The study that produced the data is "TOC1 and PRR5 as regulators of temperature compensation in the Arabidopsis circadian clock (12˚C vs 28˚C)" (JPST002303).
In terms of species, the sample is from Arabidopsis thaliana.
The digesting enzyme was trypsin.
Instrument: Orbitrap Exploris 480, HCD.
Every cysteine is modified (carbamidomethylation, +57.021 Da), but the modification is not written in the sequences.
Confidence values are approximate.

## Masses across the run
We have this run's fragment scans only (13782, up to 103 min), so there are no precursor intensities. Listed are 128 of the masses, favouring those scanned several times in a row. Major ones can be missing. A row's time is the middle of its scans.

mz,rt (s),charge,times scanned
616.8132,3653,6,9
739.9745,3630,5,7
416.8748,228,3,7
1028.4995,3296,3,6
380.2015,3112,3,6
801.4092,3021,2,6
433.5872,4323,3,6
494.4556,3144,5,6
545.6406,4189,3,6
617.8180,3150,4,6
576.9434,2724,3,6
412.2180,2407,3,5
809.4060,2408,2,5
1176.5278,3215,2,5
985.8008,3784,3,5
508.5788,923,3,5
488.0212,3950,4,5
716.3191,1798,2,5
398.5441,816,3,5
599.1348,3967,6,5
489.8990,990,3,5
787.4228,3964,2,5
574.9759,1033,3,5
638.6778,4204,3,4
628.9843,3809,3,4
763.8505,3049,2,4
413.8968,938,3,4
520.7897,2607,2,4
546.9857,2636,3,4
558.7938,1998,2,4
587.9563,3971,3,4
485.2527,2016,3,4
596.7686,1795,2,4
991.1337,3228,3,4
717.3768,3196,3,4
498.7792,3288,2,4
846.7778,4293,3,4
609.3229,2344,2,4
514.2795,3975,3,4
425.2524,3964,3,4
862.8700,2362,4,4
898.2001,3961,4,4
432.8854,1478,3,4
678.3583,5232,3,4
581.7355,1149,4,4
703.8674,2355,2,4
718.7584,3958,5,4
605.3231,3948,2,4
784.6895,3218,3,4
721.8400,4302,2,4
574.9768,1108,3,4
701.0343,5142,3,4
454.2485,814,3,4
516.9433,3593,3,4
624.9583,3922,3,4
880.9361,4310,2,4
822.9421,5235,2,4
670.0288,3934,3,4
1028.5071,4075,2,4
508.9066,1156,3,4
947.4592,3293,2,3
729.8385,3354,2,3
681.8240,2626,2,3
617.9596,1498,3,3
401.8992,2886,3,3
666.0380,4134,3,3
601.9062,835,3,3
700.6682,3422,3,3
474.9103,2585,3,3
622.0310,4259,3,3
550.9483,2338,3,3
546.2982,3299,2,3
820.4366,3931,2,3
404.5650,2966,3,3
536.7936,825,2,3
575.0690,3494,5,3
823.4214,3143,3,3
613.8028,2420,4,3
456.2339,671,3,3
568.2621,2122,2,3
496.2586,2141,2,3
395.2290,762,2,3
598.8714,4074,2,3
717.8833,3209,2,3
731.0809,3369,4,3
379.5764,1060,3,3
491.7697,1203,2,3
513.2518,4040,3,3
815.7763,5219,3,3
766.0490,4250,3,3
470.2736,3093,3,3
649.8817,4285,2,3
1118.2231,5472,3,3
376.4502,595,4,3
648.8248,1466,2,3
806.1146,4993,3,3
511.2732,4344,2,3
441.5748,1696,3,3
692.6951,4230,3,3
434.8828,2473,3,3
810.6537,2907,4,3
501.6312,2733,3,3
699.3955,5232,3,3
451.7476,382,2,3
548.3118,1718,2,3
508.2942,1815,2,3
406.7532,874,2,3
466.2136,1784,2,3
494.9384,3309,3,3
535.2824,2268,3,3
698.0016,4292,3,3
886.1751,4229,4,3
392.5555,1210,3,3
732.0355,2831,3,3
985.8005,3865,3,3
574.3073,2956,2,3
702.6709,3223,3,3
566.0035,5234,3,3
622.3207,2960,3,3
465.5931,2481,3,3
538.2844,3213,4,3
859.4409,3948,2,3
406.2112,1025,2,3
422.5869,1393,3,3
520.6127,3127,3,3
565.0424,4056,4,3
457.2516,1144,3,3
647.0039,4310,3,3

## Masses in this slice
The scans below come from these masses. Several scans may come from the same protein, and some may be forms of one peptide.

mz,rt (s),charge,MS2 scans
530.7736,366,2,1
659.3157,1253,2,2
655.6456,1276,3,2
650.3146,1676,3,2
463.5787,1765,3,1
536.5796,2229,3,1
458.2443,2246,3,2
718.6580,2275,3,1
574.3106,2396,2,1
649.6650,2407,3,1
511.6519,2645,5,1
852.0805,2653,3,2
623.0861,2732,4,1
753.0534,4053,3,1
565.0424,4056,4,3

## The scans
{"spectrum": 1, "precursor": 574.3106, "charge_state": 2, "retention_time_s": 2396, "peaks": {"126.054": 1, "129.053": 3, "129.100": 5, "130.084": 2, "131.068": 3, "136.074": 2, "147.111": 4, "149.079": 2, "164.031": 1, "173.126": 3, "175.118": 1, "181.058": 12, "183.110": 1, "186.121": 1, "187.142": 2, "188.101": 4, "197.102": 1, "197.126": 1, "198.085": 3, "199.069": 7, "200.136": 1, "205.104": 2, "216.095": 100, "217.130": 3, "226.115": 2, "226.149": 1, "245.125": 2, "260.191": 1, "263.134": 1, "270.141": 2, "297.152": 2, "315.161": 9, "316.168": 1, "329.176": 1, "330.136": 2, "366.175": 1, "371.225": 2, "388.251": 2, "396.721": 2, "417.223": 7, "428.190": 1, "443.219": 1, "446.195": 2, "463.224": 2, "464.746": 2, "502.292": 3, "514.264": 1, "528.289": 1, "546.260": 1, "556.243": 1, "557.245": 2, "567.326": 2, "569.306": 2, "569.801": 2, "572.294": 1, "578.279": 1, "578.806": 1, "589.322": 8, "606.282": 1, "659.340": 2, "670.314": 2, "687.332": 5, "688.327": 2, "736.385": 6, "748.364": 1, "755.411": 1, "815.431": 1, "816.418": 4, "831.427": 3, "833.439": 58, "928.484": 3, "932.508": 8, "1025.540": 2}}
Best candidate: SQVPFSNQLK
Chance of being right: 0.99
Competing matches: nothing close
Protein: Protein TIME FOR COFFEE (TIC, Q94KE2)
Explained peaks: 216.095 [b2] | 833.439 [y7] | 315.161 [b3] | 932.508 [y8] | 589.322 [y5] | 417.223 [y7(2+)] | 199.069 [b2-17] | 736.385 [y6] | 129.100 [y1-18] | 687.332 [int. PFSNQL] | 816.418 [y7-17] | 188.101 [a2] | 147.111 [y1] | 198.085 [b2-18] | 217.130 [int. PF-28] | 502.292 [y4] | 330.136 [int. SNQ] | 245.125 [int. PF] | 130.084 [y1-17] | 371.225 [y3-17] | 446.195 [int. PFSN] | 388.251 [y3] | 297.152 [b3-18] | 815.431 [y7-18] | 260.191 [y2] | 443.219 [int. SNQL] | 197.126 [int. VP] | 572.294 [y5-17]

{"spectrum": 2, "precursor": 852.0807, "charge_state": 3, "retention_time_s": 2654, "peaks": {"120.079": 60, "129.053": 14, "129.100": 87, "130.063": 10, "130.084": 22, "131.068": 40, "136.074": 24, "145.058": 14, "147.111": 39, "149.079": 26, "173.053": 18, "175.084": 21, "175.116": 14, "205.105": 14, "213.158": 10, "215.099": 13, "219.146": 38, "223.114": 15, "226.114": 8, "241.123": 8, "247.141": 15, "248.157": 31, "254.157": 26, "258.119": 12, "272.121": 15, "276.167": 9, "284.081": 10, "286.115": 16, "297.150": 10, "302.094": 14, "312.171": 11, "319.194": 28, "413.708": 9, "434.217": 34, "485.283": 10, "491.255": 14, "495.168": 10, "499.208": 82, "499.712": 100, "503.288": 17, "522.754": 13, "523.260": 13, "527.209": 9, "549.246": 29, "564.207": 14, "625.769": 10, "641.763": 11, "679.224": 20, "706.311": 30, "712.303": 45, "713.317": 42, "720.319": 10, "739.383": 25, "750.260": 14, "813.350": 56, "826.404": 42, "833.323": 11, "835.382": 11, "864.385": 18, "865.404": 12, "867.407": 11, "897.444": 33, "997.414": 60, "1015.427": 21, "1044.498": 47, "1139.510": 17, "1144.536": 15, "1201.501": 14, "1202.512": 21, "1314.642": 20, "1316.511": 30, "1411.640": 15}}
Best candidate: RPHESWASSTTGGGVFASGEQIHR
Chance of being right: 0.90
Competing matches: nothing close
Protein: Protein TIME FOR COFFEE (TIC, Q94KE2)
Explained peaks: 120.079 [immonium F] | 1044.498 [y9] | 826.404 [y7] | 897.444 [y8] | 706.311 [b14(2+)] | 254.157 [b2] | 739.383 [y6] | 1314.642 [y13] | 864.385 [b7] | 1139.510 [b10] | 1411.640 [b14] | 175.116 [y1] | 523.260 [y9(2+) isotope] | 522.754 [y9(2+)] | 312.171 [y2] | 413.708 [y7(2+)]

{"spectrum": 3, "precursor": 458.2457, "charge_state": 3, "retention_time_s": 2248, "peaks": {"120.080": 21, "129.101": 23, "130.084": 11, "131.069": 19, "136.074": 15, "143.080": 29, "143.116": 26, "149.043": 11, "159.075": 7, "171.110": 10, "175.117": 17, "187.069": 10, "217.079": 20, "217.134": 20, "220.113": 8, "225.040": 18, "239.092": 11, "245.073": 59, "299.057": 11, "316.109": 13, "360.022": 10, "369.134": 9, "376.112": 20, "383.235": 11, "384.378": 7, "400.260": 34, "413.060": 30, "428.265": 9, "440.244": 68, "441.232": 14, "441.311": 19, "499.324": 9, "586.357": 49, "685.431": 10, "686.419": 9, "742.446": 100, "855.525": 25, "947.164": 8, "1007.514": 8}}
Best candidate: AADEMIGVSVPRK
Chance of being right: 0.99
Competing matches: nothing close
Protein: Protein TIME FOR COFFEE (TIC, Q94KE2)
Explained peaks: 742.446 [y7] | 586.357 [y5] | 400.260 [y3] | 143.080 [b2] | 855.525 [y8] | 129.101 [y1-18] | 376.112 [int. DEM] | 316.109 [int. ADE] | 383.235 [y3-17] | 130.084 [y1-17] | 685.431 [y6] | 428.265 [y8(2+)] | 499.324 [y4] | 369.134 [b4-18]

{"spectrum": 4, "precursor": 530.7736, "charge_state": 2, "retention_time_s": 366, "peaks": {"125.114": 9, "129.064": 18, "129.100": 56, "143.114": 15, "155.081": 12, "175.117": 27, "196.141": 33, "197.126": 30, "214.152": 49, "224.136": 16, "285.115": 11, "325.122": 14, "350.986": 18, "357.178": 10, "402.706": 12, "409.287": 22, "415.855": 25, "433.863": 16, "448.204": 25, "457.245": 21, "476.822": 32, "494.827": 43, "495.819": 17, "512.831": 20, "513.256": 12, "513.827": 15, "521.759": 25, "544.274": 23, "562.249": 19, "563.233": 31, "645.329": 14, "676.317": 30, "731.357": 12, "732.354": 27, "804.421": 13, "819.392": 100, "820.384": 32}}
Best candidate: QISSTSPANR
Chance of being right: 0.99
Competing matches: nothing close
Protein: Protein TIME FOR COFFEE (TIC, Q94KE2)
Explained peaks: 819.392 [y8] | 214.152 [a2] | 175.117 [y1] | 732.354 [y7] | 521.759 [precursor-18(2+)] | 544.274 [y5] | 457.245 [y4] | 224.136 [b2-18] | 645.329 [y6]

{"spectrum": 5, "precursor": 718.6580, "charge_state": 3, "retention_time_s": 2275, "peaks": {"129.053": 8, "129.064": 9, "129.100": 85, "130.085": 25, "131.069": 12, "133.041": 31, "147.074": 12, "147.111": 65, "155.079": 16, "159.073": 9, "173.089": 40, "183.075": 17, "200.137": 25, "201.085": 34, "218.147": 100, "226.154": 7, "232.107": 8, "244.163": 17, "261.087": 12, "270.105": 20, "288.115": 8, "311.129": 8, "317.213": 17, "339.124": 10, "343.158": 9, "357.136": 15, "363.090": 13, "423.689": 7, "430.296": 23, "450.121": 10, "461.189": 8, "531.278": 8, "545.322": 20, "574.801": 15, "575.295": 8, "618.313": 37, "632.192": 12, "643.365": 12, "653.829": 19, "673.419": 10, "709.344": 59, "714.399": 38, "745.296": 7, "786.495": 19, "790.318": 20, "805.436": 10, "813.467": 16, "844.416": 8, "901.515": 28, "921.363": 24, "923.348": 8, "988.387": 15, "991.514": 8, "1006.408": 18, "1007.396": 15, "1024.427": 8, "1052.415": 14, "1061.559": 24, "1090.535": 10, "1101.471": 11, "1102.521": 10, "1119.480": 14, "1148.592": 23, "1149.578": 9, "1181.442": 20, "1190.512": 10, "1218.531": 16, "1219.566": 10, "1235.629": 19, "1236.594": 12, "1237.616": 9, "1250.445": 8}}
Best candidate: SSSERGGEMMECVAAEAKPK
Chance of being right: 0.90
Competing matches: nothing close
Protein: Protein TIME FOR COFFEE (TIC, Q94KE2)
Explained peaks: 129.100 [y1-18] | 147.111 [y1] | 714.399 [y7] | 133.041 [immonium C(cam)] | 130.085 [y1-17] | 921.363 [b9] | 1181.442 [b11] | 790.318 [b8] | 244.163 [y2] | 813.467 [y8] | 1052.415 [b10] | 643.365 [y6] | 147.074 [a2] | 1102.521 [y10] | 461.189 [b9(2+)] | 226.154 [y2-18]
Likely also present: EASSCDLKDLVAK, charge 2, m/z 718.36; its peaks: 201.085 [b2] | 218.147 [y2] | 288.115 [b3] | 317.213 [y3] | 430.296 [y4] | 545.322 [y5] | 673.419 [y6] | 786.495 [y7] | 1006.408 [b9] | 1061.559 [y9] | 1119.480 [b10] | 1148.592 [y10]

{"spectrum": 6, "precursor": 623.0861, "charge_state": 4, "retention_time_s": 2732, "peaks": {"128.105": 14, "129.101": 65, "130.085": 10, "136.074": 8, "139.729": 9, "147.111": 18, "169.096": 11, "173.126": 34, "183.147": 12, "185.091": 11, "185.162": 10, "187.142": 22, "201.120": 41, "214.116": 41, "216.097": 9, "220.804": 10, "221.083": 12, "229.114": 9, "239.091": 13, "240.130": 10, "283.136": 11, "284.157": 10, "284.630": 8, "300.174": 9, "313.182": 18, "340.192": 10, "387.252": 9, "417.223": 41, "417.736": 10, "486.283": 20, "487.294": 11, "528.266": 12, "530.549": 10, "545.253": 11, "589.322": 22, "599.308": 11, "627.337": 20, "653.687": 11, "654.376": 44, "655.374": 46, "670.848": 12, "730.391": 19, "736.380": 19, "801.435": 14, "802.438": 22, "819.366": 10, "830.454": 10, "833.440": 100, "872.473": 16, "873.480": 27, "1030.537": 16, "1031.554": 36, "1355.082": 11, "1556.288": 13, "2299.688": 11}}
Against scan 1, the neutral mass is about 1341.71 Da heavier. Shared peaks include that scan's y1, y5, y6, y7 and y7(2+).
Best candidate: VTTIKSEAEAPSKSQVPFSNQLK
Chance of being right: 0.90
Competing matches: nothing close
Protein: Protein TIME FOR COFFEE (TIC, Q94KE2)
Explained peaks: 833.440 [y7] | 129.101 [y1-18] | 417.223 [y7(2+)] | 201.120 [b2] | 173.126 [a2] | 589.322 [y5] | 627.337 [int. PSKSQV] | 736.380 [y6] | 730.391 [y13(2+)] | 147.111 [y1] | 313.182 [int. PSK] | 1030.537 [b10] | 284.157 [b3-18] | 830.454 [b8] | 130.085 [y1-17]

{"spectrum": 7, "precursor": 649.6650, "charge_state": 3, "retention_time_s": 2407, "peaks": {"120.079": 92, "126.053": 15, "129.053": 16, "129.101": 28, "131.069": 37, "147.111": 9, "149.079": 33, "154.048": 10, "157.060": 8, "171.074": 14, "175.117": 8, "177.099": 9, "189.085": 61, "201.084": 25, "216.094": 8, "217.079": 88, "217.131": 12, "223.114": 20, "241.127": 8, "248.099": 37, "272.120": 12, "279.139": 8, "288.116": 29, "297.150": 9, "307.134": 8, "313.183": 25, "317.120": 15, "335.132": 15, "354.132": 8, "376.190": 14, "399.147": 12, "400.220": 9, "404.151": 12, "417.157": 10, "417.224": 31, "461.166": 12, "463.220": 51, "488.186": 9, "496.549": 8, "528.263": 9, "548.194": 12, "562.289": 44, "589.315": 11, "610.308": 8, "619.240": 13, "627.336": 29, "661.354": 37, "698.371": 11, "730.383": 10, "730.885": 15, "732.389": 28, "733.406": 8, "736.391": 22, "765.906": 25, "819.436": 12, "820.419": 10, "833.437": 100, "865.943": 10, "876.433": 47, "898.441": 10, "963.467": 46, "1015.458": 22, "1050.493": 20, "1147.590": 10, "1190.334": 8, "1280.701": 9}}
Relative to scan 6, this peptide measures about 542.34 Da lighter. The peaks in common include scan 6's y1, y5, y6, y7, y7(2+) and y13(2+). Shifted by that mass: that scan's b8 to 288.116 (b3 here), b10 to 488.186 (b5 here).
Best candidate: SEAEAPSKSQVPFSNQLK
Chance of being right: 0.90
Competing matches: nothing close
Protein: Protein TIME FOR COFFEE (TIC, Q94KE2)
Explained peaks: 833.437 [y7] | 120.079 [immonium F] | 217.079 [b2] | 189.085 [a2] | 417.224 [y7(2+)] | 288.116 [b3] | 627.336 [int. PSKSQV] | 129.101 [y1-18] | 765.906 [y14(2+)] | 313.183 [int. PSK] | 736.391 [y6] | 1015.458 [b10] | 730.885 [y13(2+) isotope] | 272.120 [int. AEA] | 399.147 [b4-18] | 589.315 [y5] | 865.943 [y16(2+)] | 730.383 [y13(2+)] | 417.157 [b4] | 1147.590 [y10] | 488.186 [b5] | 147.111 [y1]

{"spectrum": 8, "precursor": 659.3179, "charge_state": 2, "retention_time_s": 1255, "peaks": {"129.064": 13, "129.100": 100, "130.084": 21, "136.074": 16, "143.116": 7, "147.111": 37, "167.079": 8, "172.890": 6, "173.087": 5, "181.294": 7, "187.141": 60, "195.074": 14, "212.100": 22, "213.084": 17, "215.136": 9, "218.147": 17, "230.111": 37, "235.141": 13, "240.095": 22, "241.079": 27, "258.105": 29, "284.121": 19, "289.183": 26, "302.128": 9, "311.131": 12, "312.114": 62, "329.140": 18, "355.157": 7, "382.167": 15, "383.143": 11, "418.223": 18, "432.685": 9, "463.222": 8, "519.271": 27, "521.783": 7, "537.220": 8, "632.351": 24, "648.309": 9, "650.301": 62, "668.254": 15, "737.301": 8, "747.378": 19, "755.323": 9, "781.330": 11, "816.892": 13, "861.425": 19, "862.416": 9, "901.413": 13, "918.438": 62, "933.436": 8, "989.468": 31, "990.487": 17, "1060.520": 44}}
Best candidate: QEAAGNDLTEAAK
Chance of being right: 0.99
Competing matches: nothing close
Protein: Protein TIME FOR COFFEE (TIC, Q94KE2)
Explained peaks: 129.100 [y1-18] | 918.438 [y9] | 312.114 [b3-17] | 650.301 [precursor-18(2+)] | 187.141 [int. LT-28] | 1060.520 [y11] | 230.111 [a2] | 147.111 [y1] | 989.468 [y10] | 258.105 [b2] | 519.271 [y5] | 241.079 [b2-17] | 289.183 [y3] | 632.351 [y6] | 240.095 [b2-18] | 130.084 [y1-17] | 284.121 [int. TEA-18] | 747.378 [y7] | 861.425 [y8] | 329.140 [b3] | 418.223 [y4] | 218.147 [y2] | 668.254 [b7-18] | 382.167 [b4-18] | 129.064 [int. AG] | 901.413 [y9-17] | 311.131 [b3-18] | 781.330 [b8-18] | 215.136 [int. LT] | 302.128 [int. TEA]

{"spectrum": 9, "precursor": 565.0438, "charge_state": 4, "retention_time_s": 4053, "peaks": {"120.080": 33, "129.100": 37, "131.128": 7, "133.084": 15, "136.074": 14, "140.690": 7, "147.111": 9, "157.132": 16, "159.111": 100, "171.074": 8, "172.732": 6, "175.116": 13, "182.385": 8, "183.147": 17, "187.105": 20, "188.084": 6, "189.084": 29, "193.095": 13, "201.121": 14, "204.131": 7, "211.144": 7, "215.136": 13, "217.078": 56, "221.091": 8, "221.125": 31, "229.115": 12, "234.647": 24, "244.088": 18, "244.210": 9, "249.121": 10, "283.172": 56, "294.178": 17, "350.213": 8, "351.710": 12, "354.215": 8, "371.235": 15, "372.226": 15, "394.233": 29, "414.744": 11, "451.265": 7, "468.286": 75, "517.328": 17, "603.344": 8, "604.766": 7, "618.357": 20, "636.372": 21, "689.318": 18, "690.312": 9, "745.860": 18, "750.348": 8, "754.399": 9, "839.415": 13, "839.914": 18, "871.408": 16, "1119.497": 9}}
Best candidate: SSSPEKEKFEIDLMAPPPVR
Chance of being right: 0.90
Competing matches: nothing close
Protein: Protein TIME FOR COFFEE (TIC, Q94KE2)
Explained peaks: 468.286 [y4] | 283.172 [y5(2+)] | 120.080 [immonium F] | 234.647 [y4(2+)] | 636.372 [y6] | 244.088 [b3-18] | 745.860 [b13(2+)] | 689.318 [b12(2+)] | 294.178 [int. PPV] | 371.235 [y3] | 175.116 [y1] | 451.265 [y4-17]

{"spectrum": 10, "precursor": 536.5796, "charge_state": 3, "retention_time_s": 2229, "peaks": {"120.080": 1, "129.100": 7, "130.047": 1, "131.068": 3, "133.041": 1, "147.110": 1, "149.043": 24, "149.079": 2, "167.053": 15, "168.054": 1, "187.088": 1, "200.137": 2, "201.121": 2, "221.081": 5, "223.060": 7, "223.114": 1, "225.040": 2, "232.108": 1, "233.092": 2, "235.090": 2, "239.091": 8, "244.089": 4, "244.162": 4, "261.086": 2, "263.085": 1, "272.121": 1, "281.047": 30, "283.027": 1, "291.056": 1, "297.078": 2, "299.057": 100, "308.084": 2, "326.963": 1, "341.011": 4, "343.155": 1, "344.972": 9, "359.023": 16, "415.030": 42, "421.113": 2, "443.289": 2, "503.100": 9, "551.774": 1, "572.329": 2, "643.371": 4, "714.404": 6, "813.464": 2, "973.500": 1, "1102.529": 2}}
Relative to scan 5, this peptide measures about 546.24 Da lighter. Recurring here: scan 5's y1, y2, y6, y7, y8 and y10. Moved by the same mass: that scan's b8 to 244.089 (b3 here).
Best candidate: GGEMMECVAAEAKPK
Chance of being right: 0.90
Competing matches: nothing close
Protein: Protein TIME FOR COFFEE (TIC, Q94KE2)
Explained peaks: 129.100 [y1-18] | 714.404 [y7] | 643.371 [y6] | 244.089 [b3] | 244.162 [y2] | 443.289 [y4] | 572.329 [y5] | 813.464 [y8] | 1102.529 [y10] | 973.500 [y9] | 551.774 [y10(2+)] | 133.041 [immonium C(cam)] | 147.110 [y1]

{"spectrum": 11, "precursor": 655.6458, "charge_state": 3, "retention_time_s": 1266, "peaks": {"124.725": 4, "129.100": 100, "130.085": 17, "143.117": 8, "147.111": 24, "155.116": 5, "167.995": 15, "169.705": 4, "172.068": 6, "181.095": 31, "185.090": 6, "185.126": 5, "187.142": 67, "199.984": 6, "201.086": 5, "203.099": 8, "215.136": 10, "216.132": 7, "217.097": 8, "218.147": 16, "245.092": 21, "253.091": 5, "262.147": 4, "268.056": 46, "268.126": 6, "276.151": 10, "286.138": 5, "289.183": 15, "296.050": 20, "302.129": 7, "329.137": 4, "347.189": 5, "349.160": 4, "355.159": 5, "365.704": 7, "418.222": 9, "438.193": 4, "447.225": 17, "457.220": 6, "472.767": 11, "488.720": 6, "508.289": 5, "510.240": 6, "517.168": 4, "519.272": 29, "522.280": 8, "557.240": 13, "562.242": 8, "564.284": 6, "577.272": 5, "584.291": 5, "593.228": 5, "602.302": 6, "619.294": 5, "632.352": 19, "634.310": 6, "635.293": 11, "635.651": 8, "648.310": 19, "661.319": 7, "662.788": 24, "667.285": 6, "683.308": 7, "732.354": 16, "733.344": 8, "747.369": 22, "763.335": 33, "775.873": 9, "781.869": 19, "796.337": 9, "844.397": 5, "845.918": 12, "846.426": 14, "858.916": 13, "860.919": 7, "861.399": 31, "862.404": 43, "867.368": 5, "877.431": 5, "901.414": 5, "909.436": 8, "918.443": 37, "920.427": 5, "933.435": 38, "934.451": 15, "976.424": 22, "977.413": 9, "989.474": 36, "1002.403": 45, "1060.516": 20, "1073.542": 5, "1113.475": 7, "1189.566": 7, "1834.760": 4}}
Compared with scan 8, the neutral mass is about 647.29 Da heavier. Recurring here: scan 8's y3, y4, y5, y6, y7, y9, y10 and y11. Moved by the same mass: scan 8's b3 to 976.424 (b9 here).
Best candidate: M(+15.99)PSTSKQEAAGNDLTEAAK
Chance of being right: 0.99
Competing matches: nothing close
Protein: Protein TIME FOR COFFEE (TIC, Q94KE2)
Explained peaks: 129.100 [y1-18] | 918.443 [y9] | 989.474 [y10] | 181.095 [b2-64] | 519.272 [y5] | 147.111 [y1] | 976.424 [b9] | 747.369 [y7] | 245.092 [b2] | 1060.516 [y11] | 632.352 [y6] | 130.085 [y1-17] | 218.147 [y2] | 289.183 [y3] | 418.222 [y4] | 909.436 [y18(2+)] | 217.097 [a2] | 860.919 [y17(2+)] | 1189.566 [y12] | 302.129 [int. TEA] | 667.285 [b13(2+)] | 488.720 [b9(2+)] | 268.126 [b3-64] | 634.310 [precursor-64(3+)] | 286.138 [int. PST] | 844.397 [y8-17] | 901.414 [y9-17]

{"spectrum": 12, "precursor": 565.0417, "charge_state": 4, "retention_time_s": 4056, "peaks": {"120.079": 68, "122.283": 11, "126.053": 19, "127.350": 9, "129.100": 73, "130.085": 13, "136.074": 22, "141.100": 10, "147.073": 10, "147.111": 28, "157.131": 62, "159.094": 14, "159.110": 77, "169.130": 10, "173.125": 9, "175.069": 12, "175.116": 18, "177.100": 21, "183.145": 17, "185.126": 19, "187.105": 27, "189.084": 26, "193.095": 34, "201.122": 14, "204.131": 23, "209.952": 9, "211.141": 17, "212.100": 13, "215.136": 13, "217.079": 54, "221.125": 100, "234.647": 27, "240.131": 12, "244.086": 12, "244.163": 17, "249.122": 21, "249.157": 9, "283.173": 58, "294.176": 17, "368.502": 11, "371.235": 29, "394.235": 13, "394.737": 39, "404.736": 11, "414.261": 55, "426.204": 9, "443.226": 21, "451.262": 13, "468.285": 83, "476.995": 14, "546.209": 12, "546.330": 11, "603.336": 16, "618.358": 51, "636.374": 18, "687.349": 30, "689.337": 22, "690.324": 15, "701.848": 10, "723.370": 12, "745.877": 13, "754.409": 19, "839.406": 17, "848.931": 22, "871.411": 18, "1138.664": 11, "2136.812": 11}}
The same precursor as scan 9 and at about the same time. Shared peaks include that scan's y1, y3, y4, y4(2+), y5(2+) and y6.
Best candidate: SSSPEKEKFEIDLMAPPPVR
Chance of being right: 0.90
Competing matches: nothing close
Protein: Protein TIME FOR COFFEE (TIC, Q94KE2)
Explained peaks: 468.285 [y4] | 120.079 [immonium F] | 283.173 [y5(2+)] | 371.235 [y3] | 234.647 [y4(2+)] | 636.374 [y6] | 175.116 [y1] | 294.176 [int. PPV] | 451.262 [y4-17] | 175.069 [b2] | 244.086 [b3-18] | 147.073 [a2]

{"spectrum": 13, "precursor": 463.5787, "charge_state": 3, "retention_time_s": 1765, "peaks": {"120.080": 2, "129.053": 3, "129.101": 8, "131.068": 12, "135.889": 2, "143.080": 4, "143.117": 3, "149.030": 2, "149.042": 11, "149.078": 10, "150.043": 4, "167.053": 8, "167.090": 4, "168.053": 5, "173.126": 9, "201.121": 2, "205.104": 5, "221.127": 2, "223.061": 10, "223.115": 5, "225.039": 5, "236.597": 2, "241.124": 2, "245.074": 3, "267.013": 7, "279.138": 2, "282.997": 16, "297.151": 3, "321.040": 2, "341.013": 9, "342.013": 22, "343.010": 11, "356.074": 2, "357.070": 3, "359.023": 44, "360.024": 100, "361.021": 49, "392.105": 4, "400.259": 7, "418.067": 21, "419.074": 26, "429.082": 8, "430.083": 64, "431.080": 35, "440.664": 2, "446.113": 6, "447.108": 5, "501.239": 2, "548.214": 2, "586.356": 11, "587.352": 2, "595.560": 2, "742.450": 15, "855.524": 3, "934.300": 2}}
Compared with scan 3, the neutral mass is about 16.00 Da heavier. The peaks in common include scan 3's b2, y3, y5, y7 and y8.
Best candidate: AADEM(+15.99)IGVSVPRK
Chance of being right: 0.90
Competing matches: nothing close
Protein: Protein TIME FOR COFFEE (TIC, Q94KE2)
Explained peaks: 742.450 [y7] | 586.356 [y5] | 129.101 [y1-18] | 400.259 [y3] | 143.080 [b2] | 855.524 [y8]

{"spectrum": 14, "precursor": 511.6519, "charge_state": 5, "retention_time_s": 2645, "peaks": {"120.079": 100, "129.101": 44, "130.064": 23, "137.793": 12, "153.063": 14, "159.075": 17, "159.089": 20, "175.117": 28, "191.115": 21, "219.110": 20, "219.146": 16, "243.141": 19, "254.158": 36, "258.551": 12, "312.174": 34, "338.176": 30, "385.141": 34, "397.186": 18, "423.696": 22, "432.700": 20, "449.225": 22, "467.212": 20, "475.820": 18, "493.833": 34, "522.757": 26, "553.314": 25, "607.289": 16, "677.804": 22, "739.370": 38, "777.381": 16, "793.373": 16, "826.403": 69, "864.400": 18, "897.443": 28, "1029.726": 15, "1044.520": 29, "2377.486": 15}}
The same neutral mass as scan 2, at another charge and at about the same time. The peaks in common include scan 2's b7, y1, y2, y6, y7, y8, y9 and y9(2+).
Best candidate: RPHESWASSTTGGGVFASGEQIHR
Chance of being right: 0.99
Competing matches: nothing close
Protein: Protein TIME FOR COFFEE (TIC, Q94KE2)
Explained peaks: 120.079 [immonium F] | 826.403 [y7] | 739.370 [y6] | 254.158 [b2] | 312.174 [y2] | 1044.520 [y9] | 897.443 [y8] | 175.117 [y1] | 522.757 [y9(2+)] | 553.314 [y4] | 423.696 [b7-18(2+)] | 677.804 [b13(2+)] | 449.225 [y8(2+)] | 191.115 [int. FA-28] | 467.212 [b8-18(2+)] | 219.110 [int. FA] | 159.089 [immonium W] | 432.700 [b7(2+)] | 864.400 [b7] | 397.186 [b6(2+)] | 159.075 [int. AS] | 607.289 [b5] | 793.373 [b6]

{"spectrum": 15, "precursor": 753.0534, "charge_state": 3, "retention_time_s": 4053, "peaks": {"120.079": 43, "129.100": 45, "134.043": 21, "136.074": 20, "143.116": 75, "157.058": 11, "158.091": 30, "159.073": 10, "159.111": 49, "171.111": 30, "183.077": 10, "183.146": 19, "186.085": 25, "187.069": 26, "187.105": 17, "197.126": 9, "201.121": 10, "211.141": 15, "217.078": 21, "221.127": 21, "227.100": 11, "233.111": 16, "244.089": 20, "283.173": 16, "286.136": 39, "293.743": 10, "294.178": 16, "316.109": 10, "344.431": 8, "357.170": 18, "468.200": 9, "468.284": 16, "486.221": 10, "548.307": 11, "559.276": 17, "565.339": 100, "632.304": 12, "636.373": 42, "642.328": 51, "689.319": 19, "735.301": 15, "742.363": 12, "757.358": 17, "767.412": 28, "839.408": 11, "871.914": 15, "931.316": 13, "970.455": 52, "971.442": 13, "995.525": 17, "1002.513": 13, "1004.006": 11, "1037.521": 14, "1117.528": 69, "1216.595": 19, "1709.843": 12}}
Same neutral mass as scan 12, in a different charge state and at about the same time. Shared peaks include that scan's y4, y5(2+) and y6.
Best candidate: SSSPEKEKFEIDLMAPPPVR
Chance of being right: 0.90
Competing matches: nothing close
Protein: Protein TIME FOR COFFEE (TIC, Q94KE2)
Explained peaks: 565.339 [y5] | 120.079 [immonium F] | 636.373 [y6] | 158.091 [y1-17] | 767.412 [y7] | 244.089 [b3-18] | 689.319 [b12(2+)] | 995.525 [y9] | 468.284 [y4] | 283.173 [y5(2+)] | 548.307 [y5-17] | 157.058 [b2-18]
Likely also present: NADEEEGGELVFGGVDPNHFK, charge 3, m/z 754.01; its peaks: 186.085 [b2] | 294.178 [y2] | 642.328 [y5] | 931.316 [b9] | 970.455 [y9] | 1117.528 [y10] | 1216.595 [y11]

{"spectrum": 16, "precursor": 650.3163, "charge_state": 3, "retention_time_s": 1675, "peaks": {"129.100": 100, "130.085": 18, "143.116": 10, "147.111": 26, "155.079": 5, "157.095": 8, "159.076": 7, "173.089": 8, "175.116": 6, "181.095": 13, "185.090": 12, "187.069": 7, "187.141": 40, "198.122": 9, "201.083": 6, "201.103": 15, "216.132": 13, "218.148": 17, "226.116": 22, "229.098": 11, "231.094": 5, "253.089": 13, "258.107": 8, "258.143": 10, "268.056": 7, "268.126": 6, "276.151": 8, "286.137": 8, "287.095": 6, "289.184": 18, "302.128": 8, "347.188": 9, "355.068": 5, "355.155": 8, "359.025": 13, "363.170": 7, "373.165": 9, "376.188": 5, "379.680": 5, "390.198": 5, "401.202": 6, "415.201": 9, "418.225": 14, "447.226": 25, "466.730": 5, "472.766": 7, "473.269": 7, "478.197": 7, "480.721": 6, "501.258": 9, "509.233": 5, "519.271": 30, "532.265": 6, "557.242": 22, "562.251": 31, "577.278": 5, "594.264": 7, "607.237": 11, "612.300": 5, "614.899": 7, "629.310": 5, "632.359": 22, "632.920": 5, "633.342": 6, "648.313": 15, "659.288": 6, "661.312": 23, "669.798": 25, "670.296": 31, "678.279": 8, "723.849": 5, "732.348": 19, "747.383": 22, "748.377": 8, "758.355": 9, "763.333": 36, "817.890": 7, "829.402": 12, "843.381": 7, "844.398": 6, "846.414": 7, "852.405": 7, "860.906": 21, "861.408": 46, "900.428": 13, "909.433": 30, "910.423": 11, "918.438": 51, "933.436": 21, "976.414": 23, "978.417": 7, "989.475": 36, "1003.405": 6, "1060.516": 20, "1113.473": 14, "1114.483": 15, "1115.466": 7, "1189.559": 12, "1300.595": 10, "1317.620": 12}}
Against scan 11, this peptide measures about 15.99 Da lighter. Recurring here: that scan's y6, y7, y9, y10, y11, y12, y17(2+) and y18(2+). Moved by the same mass, divided by the ion's charge: scan 11's b2 to 229.098, b9(2+) to 480.721, b13(2+) to 659.288.
Best candidate: MPSTSKQEAAGNDLTEAAK
Chance of being right: 0.99
Competing matches: nothing close
Protein: Protein TIME FOR COFFEE (TIC, Q94KE2)
Explained peaks: 129.100 [y1-18] | 918.438 [y9] | 989.475 [y10] | 519.271 [y5] | 909.433 [y18(2+)] | 147.111 [y1] | 632.359 [y6] | 747.383 [y7] | 860.906 [y17(2+)] | 1060.516 [y11] | 289.184 [y3] | 130.085 [y1-17] | 218.148 [y2] | 201.103 [a2] | 418.225 [y4] | 900.428 [y9-18] | 1189.559 [y12] | 1317.620 [y13] | 229.098 [b2] | 1300.595 [y13-17] | 501.258 [y5-18] | 758.355 [y15-17(2+)] | 373.165 [int. PSTS] | 286.137 [int. PST] | 852.405 [y17-17(2+)] | 844.398 [y8-17] | 287.095 [int. GND] | 268.126 [int. PST-18] | 480.721 [b9(2+)] | 659.288 [b13(2+)] | 401.202 [y4-17]

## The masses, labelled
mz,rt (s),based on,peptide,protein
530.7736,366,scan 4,QISSTSPANR,TIC
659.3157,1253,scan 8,QEAAGNDLTEAAK,TIC
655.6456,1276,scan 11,M(+15.99)PSTSKQEAAGNDLTEAAK,TIC
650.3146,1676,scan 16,MPSTSKQEAAGNDLTEAAK,TIC
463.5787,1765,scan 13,AADEM(+15.99)IGVSVPRK,TIC
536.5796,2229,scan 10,GGEMMECVAAEAKPK,TIC
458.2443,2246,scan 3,AADEMIGVSVPRK,TIC
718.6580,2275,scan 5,SSSERGGEMMECVAAEAKPK,TIC
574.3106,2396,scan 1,SQVPFSNQLK,TIC
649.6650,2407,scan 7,SEAEAPSKSQVPFSNQLK,TIC
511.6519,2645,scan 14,RPHESWASSTTGGGVFASGEQIHR,TIC
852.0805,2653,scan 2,RPHESWASSTTGGGVFASGEQIHR,TIC
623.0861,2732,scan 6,VTTIKSEAEAPSKSQVPFSNQLK,TIC
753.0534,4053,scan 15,SSSPEKEKFEIDLMAPPPVR,TIC
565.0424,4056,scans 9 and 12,SSSPEKEKFEIDLMAPPPVR,TIC

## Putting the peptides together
- Scans 1, 2, 3, 4, 5, 6, 7, 8, 9, 10, 11, 12, 13, 14, 15 and 16: 11 peptides of Protein TIME FOR COFFEE (TIC, Q94KE2). These scans cover residues 198-210, 218-251, 322-340, 398-420 and 480-519 of its 1550 residues.